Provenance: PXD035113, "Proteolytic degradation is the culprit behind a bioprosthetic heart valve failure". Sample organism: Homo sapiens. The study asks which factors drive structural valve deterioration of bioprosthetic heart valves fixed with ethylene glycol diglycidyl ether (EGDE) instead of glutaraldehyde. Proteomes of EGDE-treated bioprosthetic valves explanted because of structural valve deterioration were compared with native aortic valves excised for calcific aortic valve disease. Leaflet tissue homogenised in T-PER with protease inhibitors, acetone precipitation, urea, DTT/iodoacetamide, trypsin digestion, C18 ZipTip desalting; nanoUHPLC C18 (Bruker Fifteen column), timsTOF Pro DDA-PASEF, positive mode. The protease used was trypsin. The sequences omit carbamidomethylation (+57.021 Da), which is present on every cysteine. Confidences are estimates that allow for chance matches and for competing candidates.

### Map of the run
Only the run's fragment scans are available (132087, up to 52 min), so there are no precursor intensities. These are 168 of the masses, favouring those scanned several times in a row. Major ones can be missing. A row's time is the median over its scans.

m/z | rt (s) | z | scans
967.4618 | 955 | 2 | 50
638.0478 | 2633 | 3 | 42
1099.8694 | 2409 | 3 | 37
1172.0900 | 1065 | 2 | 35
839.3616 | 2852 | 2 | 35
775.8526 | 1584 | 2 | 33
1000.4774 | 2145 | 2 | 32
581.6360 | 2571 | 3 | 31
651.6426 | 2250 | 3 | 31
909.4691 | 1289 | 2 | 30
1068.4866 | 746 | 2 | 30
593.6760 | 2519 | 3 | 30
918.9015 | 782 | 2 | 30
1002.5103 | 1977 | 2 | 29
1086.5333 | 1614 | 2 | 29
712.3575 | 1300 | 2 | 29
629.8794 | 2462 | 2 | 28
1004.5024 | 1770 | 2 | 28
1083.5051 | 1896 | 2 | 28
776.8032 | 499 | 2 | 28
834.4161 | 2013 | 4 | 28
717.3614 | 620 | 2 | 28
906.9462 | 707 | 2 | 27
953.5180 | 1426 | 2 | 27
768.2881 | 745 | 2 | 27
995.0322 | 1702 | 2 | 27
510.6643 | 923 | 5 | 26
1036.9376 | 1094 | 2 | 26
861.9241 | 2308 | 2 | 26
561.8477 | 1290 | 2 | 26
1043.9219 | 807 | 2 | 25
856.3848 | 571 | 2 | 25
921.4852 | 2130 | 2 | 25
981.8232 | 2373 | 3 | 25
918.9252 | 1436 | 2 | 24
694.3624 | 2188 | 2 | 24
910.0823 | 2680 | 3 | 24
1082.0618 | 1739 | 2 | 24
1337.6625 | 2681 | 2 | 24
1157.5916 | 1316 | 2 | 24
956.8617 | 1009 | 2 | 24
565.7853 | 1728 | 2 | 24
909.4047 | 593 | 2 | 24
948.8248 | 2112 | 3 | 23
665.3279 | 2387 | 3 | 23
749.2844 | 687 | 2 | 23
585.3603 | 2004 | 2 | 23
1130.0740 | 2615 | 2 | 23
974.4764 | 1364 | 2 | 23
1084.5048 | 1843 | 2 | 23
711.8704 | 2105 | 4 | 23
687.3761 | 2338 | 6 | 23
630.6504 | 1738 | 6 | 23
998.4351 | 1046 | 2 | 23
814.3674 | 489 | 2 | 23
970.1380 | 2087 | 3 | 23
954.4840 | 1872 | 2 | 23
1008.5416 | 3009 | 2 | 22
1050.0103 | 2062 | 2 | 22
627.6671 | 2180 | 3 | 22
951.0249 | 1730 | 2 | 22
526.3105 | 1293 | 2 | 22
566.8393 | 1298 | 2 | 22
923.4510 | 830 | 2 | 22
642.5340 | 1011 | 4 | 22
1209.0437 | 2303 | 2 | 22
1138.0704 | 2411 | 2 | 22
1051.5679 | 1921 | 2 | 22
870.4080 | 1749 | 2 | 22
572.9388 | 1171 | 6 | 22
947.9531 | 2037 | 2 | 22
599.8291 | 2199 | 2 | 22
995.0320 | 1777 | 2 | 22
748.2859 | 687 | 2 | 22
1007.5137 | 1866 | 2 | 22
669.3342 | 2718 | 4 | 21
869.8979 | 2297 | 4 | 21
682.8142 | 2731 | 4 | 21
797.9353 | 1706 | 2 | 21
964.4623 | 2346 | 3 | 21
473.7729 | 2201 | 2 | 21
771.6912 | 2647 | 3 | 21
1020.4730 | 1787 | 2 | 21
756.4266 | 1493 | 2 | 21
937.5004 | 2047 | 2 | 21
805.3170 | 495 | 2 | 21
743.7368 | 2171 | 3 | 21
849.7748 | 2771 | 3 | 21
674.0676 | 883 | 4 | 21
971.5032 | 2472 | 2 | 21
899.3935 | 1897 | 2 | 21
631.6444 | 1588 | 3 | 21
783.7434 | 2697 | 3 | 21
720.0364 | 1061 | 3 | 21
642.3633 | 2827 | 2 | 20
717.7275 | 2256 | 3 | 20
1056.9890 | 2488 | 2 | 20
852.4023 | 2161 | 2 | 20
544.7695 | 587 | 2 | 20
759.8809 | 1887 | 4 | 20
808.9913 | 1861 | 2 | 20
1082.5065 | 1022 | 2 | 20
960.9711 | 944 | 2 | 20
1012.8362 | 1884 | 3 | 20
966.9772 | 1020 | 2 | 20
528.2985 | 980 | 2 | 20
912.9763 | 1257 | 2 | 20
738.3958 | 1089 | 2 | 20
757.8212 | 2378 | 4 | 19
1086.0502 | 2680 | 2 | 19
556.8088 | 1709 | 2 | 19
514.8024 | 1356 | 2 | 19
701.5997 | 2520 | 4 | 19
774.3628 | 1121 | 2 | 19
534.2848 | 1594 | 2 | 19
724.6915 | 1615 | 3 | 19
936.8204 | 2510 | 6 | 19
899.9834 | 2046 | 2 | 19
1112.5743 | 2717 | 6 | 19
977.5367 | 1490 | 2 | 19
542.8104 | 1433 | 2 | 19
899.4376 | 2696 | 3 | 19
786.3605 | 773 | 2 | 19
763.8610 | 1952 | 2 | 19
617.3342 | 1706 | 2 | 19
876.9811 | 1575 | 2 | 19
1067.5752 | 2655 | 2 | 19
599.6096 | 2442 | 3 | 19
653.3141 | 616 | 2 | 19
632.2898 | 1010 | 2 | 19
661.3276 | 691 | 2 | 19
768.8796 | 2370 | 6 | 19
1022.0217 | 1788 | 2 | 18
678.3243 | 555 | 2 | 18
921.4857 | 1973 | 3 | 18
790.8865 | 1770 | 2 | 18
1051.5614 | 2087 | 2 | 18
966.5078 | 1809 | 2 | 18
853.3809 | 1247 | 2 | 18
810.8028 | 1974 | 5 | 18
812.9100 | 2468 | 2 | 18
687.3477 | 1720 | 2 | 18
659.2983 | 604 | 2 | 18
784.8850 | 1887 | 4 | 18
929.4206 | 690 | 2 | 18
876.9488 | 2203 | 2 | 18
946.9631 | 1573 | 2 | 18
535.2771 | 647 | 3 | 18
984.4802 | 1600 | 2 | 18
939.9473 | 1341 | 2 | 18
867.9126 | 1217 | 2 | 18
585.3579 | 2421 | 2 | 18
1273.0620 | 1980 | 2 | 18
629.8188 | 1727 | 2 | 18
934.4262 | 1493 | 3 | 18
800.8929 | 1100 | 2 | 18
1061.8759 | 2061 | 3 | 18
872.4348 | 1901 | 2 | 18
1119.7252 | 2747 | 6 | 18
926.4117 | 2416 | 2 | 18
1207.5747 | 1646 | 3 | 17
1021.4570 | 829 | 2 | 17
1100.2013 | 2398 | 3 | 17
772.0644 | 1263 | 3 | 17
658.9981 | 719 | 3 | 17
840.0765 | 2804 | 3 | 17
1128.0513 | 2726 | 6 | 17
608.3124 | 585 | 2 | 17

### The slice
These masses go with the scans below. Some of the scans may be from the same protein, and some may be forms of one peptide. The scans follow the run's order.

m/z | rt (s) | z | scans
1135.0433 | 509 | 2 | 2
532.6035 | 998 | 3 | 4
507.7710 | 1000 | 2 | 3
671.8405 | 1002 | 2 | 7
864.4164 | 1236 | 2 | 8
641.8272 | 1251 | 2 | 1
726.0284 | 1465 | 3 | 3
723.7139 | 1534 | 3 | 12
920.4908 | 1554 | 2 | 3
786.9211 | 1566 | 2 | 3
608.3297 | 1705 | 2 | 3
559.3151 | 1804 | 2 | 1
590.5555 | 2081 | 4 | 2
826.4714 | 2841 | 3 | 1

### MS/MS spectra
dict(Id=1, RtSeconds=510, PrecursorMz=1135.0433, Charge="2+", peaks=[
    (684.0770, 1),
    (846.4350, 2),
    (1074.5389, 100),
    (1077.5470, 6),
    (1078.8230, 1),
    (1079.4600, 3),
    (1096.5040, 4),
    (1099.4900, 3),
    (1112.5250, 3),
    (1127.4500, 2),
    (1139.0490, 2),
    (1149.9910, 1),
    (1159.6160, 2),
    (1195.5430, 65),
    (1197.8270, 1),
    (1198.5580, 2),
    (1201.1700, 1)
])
Fragment assignments: none made
Candidates, best first: not identified

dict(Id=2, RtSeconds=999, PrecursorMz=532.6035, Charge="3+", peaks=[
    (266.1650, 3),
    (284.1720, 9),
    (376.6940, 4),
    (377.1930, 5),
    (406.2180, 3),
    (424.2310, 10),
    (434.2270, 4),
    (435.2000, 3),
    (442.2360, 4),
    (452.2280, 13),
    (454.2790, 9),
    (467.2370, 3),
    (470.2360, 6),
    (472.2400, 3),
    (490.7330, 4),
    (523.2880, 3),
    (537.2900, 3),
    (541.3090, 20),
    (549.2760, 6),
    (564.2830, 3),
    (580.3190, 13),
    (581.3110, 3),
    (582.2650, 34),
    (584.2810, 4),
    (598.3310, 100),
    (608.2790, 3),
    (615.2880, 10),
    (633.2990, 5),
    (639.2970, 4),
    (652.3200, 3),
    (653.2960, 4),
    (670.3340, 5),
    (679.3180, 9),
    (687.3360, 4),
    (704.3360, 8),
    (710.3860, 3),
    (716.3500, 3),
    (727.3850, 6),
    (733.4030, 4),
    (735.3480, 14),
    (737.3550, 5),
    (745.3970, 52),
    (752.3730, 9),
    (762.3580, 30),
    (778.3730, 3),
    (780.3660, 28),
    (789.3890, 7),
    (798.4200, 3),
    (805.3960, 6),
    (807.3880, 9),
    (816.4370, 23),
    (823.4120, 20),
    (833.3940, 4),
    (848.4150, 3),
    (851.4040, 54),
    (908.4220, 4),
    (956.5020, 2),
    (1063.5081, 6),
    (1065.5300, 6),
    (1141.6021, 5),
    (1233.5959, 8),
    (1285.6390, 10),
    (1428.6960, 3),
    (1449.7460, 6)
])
Fragment assignments: y6 = 598.3310 | b7 = 851.4040 | y7 = 745.3970 | b4 = 582.2650 | b6-H2O = 762.3580 | b6 = 780.3660 | y8 = 816.4370 | a7 = 823.4120 | y5 = 541.3090 | y6-H2O = 580.3190 | y4 = 454.2790 | y2 = 284.1720 | b5 = 679.3180 | a6 = 752.3730 | internal RDPT = 470.2360 | y7-H2O = 727.3850 | y11^3 = 377.1930 | b7-H2O = 833.3940 | b8-H2O^2 = 490.7330 | b13-H2O^2 = 716.3500 | b3 = 467.2370 | y6-NH3 = 581.3110 | internal YRD = 435.2000 | y8-H2O = 798.4200
Candidates, best first:
#1 FYRDPTAFGSGIHK	firm, 99%
From: Hyaluronan and proteoglycan link protein 1 (HAPLN1, P10915)

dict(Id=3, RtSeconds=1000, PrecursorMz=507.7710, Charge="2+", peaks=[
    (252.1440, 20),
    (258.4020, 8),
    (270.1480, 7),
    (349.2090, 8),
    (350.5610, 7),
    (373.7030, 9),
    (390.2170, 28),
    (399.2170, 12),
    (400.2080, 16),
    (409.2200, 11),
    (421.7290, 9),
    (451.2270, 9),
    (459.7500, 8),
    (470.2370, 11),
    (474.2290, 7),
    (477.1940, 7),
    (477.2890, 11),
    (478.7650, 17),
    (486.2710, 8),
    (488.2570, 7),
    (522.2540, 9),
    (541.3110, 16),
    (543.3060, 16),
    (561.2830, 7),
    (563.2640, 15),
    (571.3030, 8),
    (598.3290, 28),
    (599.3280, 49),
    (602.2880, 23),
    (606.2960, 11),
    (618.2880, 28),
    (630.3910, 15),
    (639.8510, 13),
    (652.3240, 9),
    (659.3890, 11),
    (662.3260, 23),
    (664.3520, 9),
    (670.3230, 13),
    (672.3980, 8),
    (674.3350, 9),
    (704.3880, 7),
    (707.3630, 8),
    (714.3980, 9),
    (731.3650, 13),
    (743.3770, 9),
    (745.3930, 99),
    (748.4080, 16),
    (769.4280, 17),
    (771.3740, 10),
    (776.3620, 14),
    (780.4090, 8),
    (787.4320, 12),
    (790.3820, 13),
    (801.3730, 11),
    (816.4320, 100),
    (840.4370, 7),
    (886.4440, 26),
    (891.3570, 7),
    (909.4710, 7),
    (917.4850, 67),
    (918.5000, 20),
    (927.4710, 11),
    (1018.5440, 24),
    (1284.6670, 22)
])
Relative to scan 2, the neutral mass is about 581.26 Da lighter. Recurring here: that scan's y5, y6, y7 and y8. Moved by the same mass: that scan's b7 to 270.1480 (b3 here).
Fragment assignments: y8 = 816.4320 | y7 = 745.3930 | y9 = 917.4850 | y6 = 598.3290 | b7 = 618.2880 | y5 = 541.3110 | y8-NH3^2 = 400.2080 | b8 = 731.3650 | b3 = 270.1480 | b5 = 474.2290
Candidates, best first:
#1 PTAFGSGIHK	firm, 99%
From: Hyaluronan and proteoglycan link protein 1 (HAPLN1, P10915)

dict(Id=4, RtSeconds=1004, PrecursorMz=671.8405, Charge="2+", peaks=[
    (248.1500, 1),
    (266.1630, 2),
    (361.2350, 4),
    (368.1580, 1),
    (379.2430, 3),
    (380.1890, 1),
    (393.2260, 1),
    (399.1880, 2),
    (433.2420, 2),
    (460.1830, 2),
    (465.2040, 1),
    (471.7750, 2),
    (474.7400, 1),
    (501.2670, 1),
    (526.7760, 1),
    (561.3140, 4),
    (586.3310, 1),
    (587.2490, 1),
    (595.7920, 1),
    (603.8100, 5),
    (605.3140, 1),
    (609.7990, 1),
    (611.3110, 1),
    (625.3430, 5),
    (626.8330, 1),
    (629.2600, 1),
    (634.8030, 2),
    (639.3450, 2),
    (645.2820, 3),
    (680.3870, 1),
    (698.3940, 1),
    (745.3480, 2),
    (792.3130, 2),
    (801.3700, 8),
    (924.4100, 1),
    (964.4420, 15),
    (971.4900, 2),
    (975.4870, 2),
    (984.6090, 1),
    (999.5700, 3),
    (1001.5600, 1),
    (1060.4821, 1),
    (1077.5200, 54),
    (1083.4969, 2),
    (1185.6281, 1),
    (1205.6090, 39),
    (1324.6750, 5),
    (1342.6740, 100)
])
Fragment assignments: prec = 1342.6740 | y8 = 1077.5200 | y9 = 1205.6090 | y7 = 964.4420 | y6 = 801.3700 | b3-H2O = 361.2350 | y4 = 645.2820 | b3 = 379.2430 | b2 = 266.1630 | internal LYGV = 433.2420 | b6 = 698.3940 | b6-H2O = 680.3870 | b2-H2O = 248.1500 | y8-NH3 = 1060.4821
Candidates, best first:
#1 HKLYGVYCFR	firm, 99%
From: Hyaluronan and proteoglycan link protein 1 (HAPLN1, P10915)

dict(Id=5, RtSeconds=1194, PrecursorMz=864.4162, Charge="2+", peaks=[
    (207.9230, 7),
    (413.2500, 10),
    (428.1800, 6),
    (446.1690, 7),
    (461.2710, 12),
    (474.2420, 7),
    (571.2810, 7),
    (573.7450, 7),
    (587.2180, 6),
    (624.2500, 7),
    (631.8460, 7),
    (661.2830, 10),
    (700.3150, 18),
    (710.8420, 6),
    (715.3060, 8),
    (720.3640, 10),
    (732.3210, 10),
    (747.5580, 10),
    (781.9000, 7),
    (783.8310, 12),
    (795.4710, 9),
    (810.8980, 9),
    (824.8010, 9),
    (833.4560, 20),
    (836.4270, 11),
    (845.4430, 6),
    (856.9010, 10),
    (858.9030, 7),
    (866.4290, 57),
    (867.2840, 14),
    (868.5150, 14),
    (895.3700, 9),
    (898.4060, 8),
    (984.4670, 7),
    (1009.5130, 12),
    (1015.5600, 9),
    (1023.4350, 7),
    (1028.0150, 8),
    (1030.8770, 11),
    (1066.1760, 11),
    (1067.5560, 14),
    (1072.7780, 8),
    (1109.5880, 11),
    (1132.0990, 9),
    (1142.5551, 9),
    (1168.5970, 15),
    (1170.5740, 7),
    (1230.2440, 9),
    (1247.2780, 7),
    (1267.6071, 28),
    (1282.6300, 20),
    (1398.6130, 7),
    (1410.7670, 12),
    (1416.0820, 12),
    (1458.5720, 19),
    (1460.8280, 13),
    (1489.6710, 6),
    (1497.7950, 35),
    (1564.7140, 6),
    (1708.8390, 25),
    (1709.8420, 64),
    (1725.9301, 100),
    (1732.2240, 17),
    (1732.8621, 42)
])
Fragment assignments: y13 = 1497.7950 | y11 = 1282.6300 | y7 = 833.4560 | y10 = 1168.5970 | y9 = 1067.5560 | y4 = 461.2710 | y12 = 1410.7670 | y6 = 720.3640 | b6 = 661.2830 | b7 = 732.3210 | b8 = 895.3700 | b4-H2O = 428.1800 | b14-NH3 = 1564.7140
Candidates, best first:
#1 DDSKNTAYLQMNSLK	firm, 99%
From: Immunoglobulin heavy variable 3-73 (IGHV3-73, A0A0B4J1V6)

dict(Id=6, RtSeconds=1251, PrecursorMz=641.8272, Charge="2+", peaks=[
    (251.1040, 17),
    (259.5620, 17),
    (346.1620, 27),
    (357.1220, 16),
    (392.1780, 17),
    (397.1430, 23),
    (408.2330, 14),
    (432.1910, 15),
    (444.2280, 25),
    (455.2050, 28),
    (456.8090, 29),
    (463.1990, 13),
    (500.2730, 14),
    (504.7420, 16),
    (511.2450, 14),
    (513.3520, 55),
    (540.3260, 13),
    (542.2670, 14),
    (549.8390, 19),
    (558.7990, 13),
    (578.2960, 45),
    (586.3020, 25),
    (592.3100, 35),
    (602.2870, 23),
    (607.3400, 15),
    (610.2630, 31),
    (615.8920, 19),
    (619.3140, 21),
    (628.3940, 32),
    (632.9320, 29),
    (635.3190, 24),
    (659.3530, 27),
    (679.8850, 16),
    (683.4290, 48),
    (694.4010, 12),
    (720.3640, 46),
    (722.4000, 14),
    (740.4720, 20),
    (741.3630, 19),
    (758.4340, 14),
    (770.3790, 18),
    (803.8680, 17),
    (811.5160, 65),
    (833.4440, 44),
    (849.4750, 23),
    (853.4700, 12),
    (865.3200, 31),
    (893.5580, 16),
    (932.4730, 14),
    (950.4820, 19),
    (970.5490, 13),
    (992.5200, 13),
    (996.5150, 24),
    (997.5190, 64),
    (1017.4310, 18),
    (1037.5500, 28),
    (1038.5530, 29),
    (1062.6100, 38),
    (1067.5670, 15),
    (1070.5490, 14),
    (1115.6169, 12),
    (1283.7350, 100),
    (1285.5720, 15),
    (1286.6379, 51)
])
Against scan 5, this peptide measures about 445.18 Da lighter. Shared peaks include scan 5's y6, y7 and y9.
Fragment assignments: y6 = 720.3640 | y7 = 833.4440 | y5 = 592.3100 | y8 = 996.5150 | y9 = 1067.5670 | b4-H2O = 432.1910 | y7-H2O^2 = 408.2330
Candidates, best first:
#1 NTAYLQMNSLK	good, 90%
From: Immunoglobulin heavy variable 3-73 (IGHV3-73, A0A0B4J1V6)

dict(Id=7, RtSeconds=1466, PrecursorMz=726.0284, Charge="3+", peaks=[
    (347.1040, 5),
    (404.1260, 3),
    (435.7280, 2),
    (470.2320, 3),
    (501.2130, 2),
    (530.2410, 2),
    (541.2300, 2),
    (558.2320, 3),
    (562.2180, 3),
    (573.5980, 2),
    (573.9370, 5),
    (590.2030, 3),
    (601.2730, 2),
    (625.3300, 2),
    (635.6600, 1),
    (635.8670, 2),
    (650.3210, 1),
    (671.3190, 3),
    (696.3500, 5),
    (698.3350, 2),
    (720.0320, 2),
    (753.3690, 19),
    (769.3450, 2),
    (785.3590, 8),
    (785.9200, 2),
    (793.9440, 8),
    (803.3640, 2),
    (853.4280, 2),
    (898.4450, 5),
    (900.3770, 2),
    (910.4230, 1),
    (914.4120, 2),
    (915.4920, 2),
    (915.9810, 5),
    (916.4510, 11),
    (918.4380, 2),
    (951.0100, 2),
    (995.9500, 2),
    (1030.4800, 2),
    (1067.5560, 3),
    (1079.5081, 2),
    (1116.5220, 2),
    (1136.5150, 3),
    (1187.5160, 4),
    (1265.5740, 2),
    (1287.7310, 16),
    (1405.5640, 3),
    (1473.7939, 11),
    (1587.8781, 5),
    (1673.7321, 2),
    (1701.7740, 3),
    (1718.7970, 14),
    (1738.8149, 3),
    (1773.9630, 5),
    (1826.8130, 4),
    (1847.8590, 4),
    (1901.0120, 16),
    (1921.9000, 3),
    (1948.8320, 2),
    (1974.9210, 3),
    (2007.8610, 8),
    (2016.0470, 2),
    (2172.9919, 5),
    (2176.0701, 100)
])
Fragment assignments: prec = 2176.0701 | y11 = 1287.7310 | y17 = 1901.0120 | y13 = 1473.7939 | y14^2 = 793.9440 | b3 = 347.1040 | b5 = 590.2030 | b4 = 404.1260 | prec-H2O^3 = 720.0320 | y18 = 2016.0470 | y17^2 = 951.0100 | y16^2 = 915.4920
Candidates, best first:
#1 CDAGWLADGSVRYPISRPR	good, 90%
From: Hyaluronan and proteoglycan link protein 1 (HAPLN1, P10915)

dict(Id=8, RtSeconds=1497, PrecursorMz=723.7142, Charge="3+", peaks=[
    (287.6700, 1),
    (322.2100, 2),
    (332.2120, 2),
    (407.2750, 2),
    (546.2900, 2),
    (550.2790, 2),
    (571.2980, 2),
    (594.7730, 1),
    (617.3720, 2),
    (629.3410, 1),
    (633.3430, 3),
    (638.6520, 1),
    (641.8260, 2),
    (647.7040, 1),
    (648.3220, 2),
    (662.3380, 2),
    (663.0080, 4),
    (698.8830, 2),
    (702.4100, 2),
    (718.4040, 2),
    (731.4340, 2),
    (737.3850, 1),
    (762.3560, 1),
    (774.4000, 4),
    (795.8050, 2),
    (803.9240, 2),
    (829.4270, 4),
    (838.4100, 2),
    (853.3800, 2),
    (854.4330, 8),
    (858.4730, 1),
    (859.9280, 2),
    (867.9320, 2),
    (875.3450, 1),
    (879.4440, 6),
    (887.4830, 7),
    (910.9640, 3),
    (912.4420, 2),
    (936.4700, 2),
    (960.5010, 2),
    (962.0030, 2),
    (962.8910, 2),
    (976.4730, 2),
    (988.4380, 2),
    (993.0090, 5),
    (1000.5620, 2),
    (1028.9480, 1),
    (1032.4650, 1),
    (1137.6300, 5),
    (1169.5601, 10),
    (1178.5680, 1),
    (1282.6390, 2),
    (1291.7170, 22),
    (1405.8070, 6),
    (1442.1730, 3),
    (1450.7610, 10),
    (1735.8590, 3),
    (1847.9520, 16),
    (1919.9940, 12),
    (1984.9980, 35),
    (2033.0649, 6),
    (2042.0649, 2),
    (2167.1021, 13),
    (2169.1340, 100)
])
Fragment assignments: prec = 2169.1340 | y18 = 1984.9980 | y12 = 1291.7170 | y17 = 1847.9520 | b11 = 1169.5601 | y8 = 887.4830 | y18^2 = 993.0090 | y10 = 1137.6300 | y7 = 774.4000 | y18^3 = 662.3380 | b15-NH3^2 = 803.9240 | y16^2 = 867.9320 | y9 = 1000.5620 | b12 = 1282.6390 | b12^2 = 641.8260 | y5 = 546.2900
Candidates, best first:
#1 AIHIQAEN(+0.98)GPHLLVEAEQAK	good, 85%
#2 AIHIQ(+0.98)AENGPHLLVEAEQAK	speculative, 5%
From: Hyaluronan and proteoglycan link protein 1 (HAPLN1, P10915)

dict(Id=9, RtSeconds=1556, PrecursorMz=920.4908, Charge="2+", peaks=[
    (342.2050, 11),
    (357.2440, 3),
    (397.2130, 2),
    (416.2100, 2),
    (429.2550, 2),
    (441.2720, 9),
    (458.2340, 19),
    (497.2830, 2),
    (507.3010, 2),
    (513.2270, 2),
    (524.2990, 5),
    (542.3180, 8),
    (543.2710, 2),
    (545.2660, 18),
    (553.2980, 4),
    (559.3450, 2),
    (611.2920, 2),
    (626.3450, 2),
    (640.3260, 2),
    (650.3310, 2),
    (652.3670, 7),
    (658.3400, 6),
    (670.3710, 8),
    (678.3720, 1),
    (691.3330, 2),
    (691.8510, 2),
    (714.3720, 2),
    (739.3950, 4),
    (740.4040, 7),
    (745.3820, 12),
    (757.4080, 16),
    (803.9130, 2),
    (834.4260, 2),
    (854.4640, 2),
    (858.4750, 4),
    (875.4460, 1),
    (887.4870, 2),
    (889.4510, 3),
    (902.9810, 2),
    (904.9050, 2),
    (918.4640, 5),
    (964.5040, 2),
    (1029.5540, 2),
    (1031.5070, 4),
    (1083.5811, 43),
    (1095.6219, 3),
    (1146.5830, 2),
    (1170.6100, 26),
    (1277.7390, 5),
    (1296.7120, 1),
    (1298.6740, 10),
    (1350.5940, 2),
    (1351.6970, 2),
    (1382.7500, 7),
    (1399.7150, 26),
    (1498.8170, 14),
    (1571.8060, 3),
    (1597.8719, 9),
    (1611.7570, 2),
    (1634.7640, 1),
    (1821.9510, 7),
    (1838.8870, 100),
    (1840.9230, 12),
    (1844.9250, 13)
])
Fragment assignments: none made
Candidates, best first: unidentified

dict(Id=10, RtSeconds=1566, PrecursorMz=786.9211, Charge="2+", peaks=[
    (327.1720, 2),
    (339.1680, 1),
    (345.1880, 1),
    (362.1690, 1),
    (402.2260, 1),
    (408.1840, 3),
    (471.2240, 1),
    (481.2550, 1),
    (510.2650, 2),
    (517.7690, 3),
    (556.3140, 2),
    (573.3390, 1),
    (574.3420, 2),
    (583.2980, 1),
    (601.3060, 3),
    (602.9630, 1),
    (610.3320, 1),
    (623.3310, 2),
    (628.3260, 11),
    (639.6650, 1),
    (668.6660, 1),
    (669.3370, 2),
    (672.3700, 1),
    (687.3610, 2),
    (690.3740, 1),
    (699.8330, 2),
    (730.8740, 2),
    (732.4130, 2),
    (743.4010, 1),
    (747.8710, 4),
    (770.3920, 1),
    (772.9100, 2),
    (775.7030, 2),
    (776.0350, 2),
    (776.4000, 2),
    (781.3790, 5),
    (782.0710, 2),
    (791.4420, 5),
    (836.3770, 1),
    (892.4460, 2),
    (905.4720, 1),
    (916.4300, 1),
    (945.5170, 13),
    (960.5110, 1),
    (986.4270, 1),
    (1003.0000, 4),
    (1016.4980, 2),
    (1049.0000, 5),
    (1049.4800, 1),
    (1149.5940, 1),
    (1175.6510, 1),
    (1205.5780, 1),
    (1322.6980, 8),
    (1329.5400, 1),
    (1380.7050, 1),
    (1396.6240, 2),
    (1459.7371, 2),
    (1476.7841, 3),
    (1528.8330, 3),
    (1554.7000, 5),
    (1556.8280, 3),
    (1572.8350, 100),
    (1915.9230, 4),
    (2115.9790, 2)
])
Fragment assignments: none made
Candidates, best first: not identified

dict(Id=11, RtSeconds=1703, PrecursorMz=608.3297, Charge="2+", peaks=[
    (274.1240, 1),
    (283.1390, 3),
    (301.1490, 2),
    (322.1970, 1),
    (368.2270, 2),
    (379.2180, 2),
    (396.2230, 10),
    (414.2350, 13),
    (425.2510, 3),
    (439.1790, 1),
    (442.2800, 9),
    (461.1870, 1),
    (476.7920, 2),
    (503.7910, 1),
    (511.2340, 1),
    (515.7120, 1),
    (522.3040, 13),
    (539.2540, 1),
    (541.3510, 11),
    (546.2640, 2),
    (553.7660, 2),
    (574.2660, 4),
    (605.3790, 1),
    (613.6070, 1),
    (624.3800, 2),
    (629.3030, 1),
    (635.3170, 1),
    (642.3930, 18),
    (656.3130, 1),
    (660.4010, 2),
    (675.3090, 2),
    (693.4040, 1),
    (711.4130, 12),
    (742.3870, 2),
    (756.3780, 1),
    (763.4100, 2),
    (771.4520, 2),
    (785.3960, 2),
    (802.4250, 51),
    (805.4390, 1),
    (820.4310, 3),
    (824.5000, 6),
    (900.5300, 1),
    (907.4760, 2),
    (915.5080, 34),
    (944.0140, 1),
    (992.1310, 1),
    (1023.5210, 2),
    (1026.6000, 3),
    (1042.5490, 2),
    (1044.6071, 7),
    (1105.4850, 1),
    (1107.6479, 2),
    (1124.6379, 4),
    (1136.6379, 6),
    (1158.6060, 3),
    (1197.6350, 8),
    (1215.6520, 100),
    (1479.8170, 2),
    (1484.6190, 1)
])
Fragment assignments: none made
Candidates, best first: not identified

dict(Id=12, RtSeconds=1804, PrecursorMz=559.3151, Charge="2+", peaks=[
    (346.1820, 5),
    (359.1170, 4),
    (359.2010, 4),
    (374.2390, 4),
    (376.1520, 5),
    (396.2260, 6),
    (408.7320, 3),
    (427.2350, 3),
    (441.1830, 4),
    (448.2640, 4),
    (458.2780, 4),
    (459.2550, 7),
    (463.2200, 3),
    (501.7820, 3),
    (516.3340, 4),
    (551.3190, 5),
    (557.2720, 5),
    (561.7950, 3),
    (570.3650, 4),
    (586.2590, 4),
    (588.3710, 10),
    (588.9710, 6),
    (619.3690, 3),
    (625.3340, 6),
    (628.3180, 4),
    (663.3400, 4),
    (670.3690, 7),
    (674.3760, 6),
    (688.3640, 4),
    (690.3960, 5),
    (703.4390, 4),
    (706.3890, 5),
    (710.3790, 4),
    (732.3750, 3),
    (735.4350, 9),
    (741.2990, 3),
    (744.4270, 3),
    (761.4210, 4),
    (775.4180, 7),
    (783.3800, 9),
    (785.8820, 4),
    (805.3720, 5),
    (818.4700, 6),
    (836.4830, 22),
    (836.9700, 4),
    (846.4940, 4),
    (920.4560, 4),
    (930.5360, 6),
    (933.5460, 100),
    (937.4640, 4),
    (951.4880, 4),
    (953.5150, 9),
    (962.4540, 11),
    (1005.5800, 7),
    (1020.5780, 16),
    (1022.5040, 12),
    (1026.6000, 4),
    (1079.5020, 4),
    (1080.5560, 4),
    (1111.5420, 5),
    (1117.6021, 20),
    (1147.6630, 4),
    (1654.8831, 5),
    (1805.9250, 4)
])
Fragment assignments: y8 = 933.5460 | y7 = 836.4830 | y9 = 1020.5780 | y5 = 588.3710 | b9-H2O = 953.5150 | y6 = 735.4350 | y7-H2O = 818.4700 | b6-H2O = 625.3340 | y3 = 374.2390 | y5-H2O = 570.3650 | internal PTFLTQ = 688.3640 | y9-H2O^2 = 501.7820
Candidates, best first:
#1 PSPTFLTQVK	firm, 99%
From: Apolipoprotein C-II (APOC2, P02655)

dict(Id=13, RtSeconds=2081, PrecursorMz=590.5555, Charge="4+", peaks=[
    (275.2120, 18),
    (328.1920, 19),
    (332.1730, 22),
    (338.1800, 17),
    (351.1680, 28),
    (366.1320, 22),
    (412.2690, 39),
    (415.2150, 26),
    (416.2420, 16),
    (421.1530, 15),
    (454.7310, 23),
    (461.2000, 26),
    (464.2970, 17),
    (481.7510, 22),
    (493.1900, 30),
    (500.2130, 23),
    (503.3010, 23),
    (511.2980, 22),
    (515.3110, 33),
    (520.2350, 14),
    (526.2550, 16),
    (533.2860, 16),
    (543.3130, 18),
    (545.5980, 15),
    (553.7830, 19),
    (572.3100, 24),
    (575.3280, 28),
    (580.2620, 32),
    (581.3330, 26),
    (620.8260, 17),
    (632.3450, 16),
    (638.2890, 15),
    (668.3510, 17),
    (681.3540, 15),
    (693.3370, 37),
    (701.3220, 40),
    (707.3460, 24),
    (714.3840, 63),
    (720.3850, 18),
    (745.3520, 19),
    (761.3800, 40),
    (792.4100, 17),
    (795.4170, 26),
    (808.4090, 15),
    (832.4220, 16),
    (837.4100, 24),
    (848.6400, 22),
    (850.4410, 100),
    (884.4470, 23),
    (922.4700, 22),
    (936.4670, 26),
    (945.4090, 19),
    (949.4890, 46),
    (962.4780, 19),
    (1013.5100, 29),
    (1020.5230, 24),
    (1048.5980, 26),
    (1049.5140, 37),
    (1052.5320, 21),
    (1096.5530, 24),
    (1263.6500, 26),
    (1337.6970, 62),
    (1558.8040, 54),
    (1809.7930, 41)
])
Fragment assignments: y7 = 850.4410 | y8 = 949.4890 | y13-NH3^2 = 761.3800 | y3 = 412.2690 | b6 = 693.3370 | b5 = 580.2620 | y4 = 575.3280 | b11 = 1263.6500 | y17-H2O^2 = 1020.5230 | y9 = 1096.5530 | internal SDY = 366.1320 | y2 = 275.2120 | y7-H2O = 832.4220 | y5 = 632.3450
Candidates, best first:
#1 LTSDYLKEVDVFVSMGYHKK	good, 90%
From: Hyaluronan and proteoglycan link protein 1 (HAPLN1, P10915)

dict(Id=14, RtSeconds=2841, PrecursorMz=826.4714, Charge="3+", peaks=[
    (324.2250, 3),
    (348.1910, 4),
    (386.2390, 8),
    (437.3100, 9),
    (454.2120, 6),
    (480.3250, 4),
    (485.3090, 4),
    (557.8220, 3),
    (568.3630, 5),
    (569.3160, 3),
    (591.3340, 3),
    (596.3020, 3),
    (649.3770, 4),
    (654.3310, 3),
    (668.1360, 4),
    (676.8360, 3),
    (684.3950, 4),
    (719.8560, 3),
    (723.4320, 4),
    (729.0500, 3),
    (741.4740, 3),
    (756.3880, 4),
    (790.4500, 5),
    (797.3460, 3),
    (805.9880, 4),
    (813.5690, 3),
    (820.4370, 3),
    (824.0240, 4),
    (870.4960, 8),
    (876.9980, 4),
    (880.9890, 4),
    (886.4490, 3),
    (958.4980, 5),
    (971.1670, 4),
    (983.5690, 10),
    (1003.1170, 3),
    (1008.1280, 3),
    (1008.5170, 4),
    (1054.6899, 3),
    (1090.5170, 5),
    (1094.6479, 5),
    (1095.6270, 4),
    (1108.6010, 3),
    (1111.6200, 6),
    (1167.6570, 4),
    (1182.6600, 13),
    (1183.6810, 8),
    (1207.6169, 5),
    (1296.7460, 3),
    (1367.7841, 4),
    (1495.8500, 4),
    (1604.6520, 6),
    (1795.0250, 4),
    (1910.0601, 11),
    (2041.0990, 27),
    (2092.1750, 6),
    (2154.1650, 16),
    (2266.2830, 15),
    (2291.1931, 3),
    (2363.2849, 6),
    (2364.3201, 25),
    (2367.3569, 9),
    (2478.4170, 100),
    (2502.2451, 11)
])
Fragment assignments: y18 = 2041.0990 | y21 = 2364.3201 | y19 = 2154.1650 | y21^2 = 1182.6600 | b10-H2O = 983.5690 | b4 = 437.3100 | b14 = 1495.8500 | internal PGPLRQ = 649.3770 | b13 = 1367.7841 | b13^2 = 684.3950 | b3 = 324.2250
Candidates, best first:
#1 LPLLPPESPGPLRQRHVACLAR	tentative, 60%
From: Protein scribble homolog (SCRIB, Q14160), if the peptide is right

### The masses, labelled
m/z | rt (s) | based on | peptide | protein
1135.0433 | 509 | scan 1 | unknown | -
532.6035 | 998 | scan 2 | FYRDPTAFGSGIHK | HAPLN1
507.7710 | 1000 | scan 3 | PTAFGSGIHK | HAPLN1
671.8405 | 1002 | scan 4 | HKLYGVYCFR | HAPLN1
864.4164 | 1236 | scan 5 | DDSKNTAYLQMNSLK | IGHV3-73
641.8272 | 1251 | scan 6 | NTAYLQMNSLK | IGHV3-73
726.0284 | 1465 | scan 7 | CDAGWLADGSVRYPISRPR | HAPLN1
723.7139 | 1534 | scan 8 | AIHIQAEN(+0.98)GPHLLVEAEQAK (site uncertain) | HAPLN1
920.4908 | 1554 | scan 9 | unknown | -
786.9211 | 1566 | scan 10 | unknown | -
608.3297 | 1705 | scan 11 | unknown | -
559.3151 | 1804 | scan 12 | PSPTFLTQVK | APOC2
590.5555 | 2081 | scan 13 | LTSDYLKEVDVFVSMGYHKK | HAPLN1
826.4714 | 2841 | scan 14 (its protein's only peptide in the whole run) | LPLLPPESPGPLRQRHVACLAR (uncertain) | SCRIB, if the peptide is right (rests on one peptide)

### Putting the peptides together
- Scans 2, 3, 4, 7, 8 and 13: 6 peptides of Hyaluronan and proteoglycan link protein 1 (HAPLN1, P10915). These scans cover residues 29-48, 63-76, 84-103, 304-322 and 342-351 of its 354 residues.
- Scans 5 and 6: 2 peptides of Immunoglobulin heavy variable 3-73 (IGHV3-73, A0A0B4J1V6). These scans cover residues 94-108 of its 119 residues.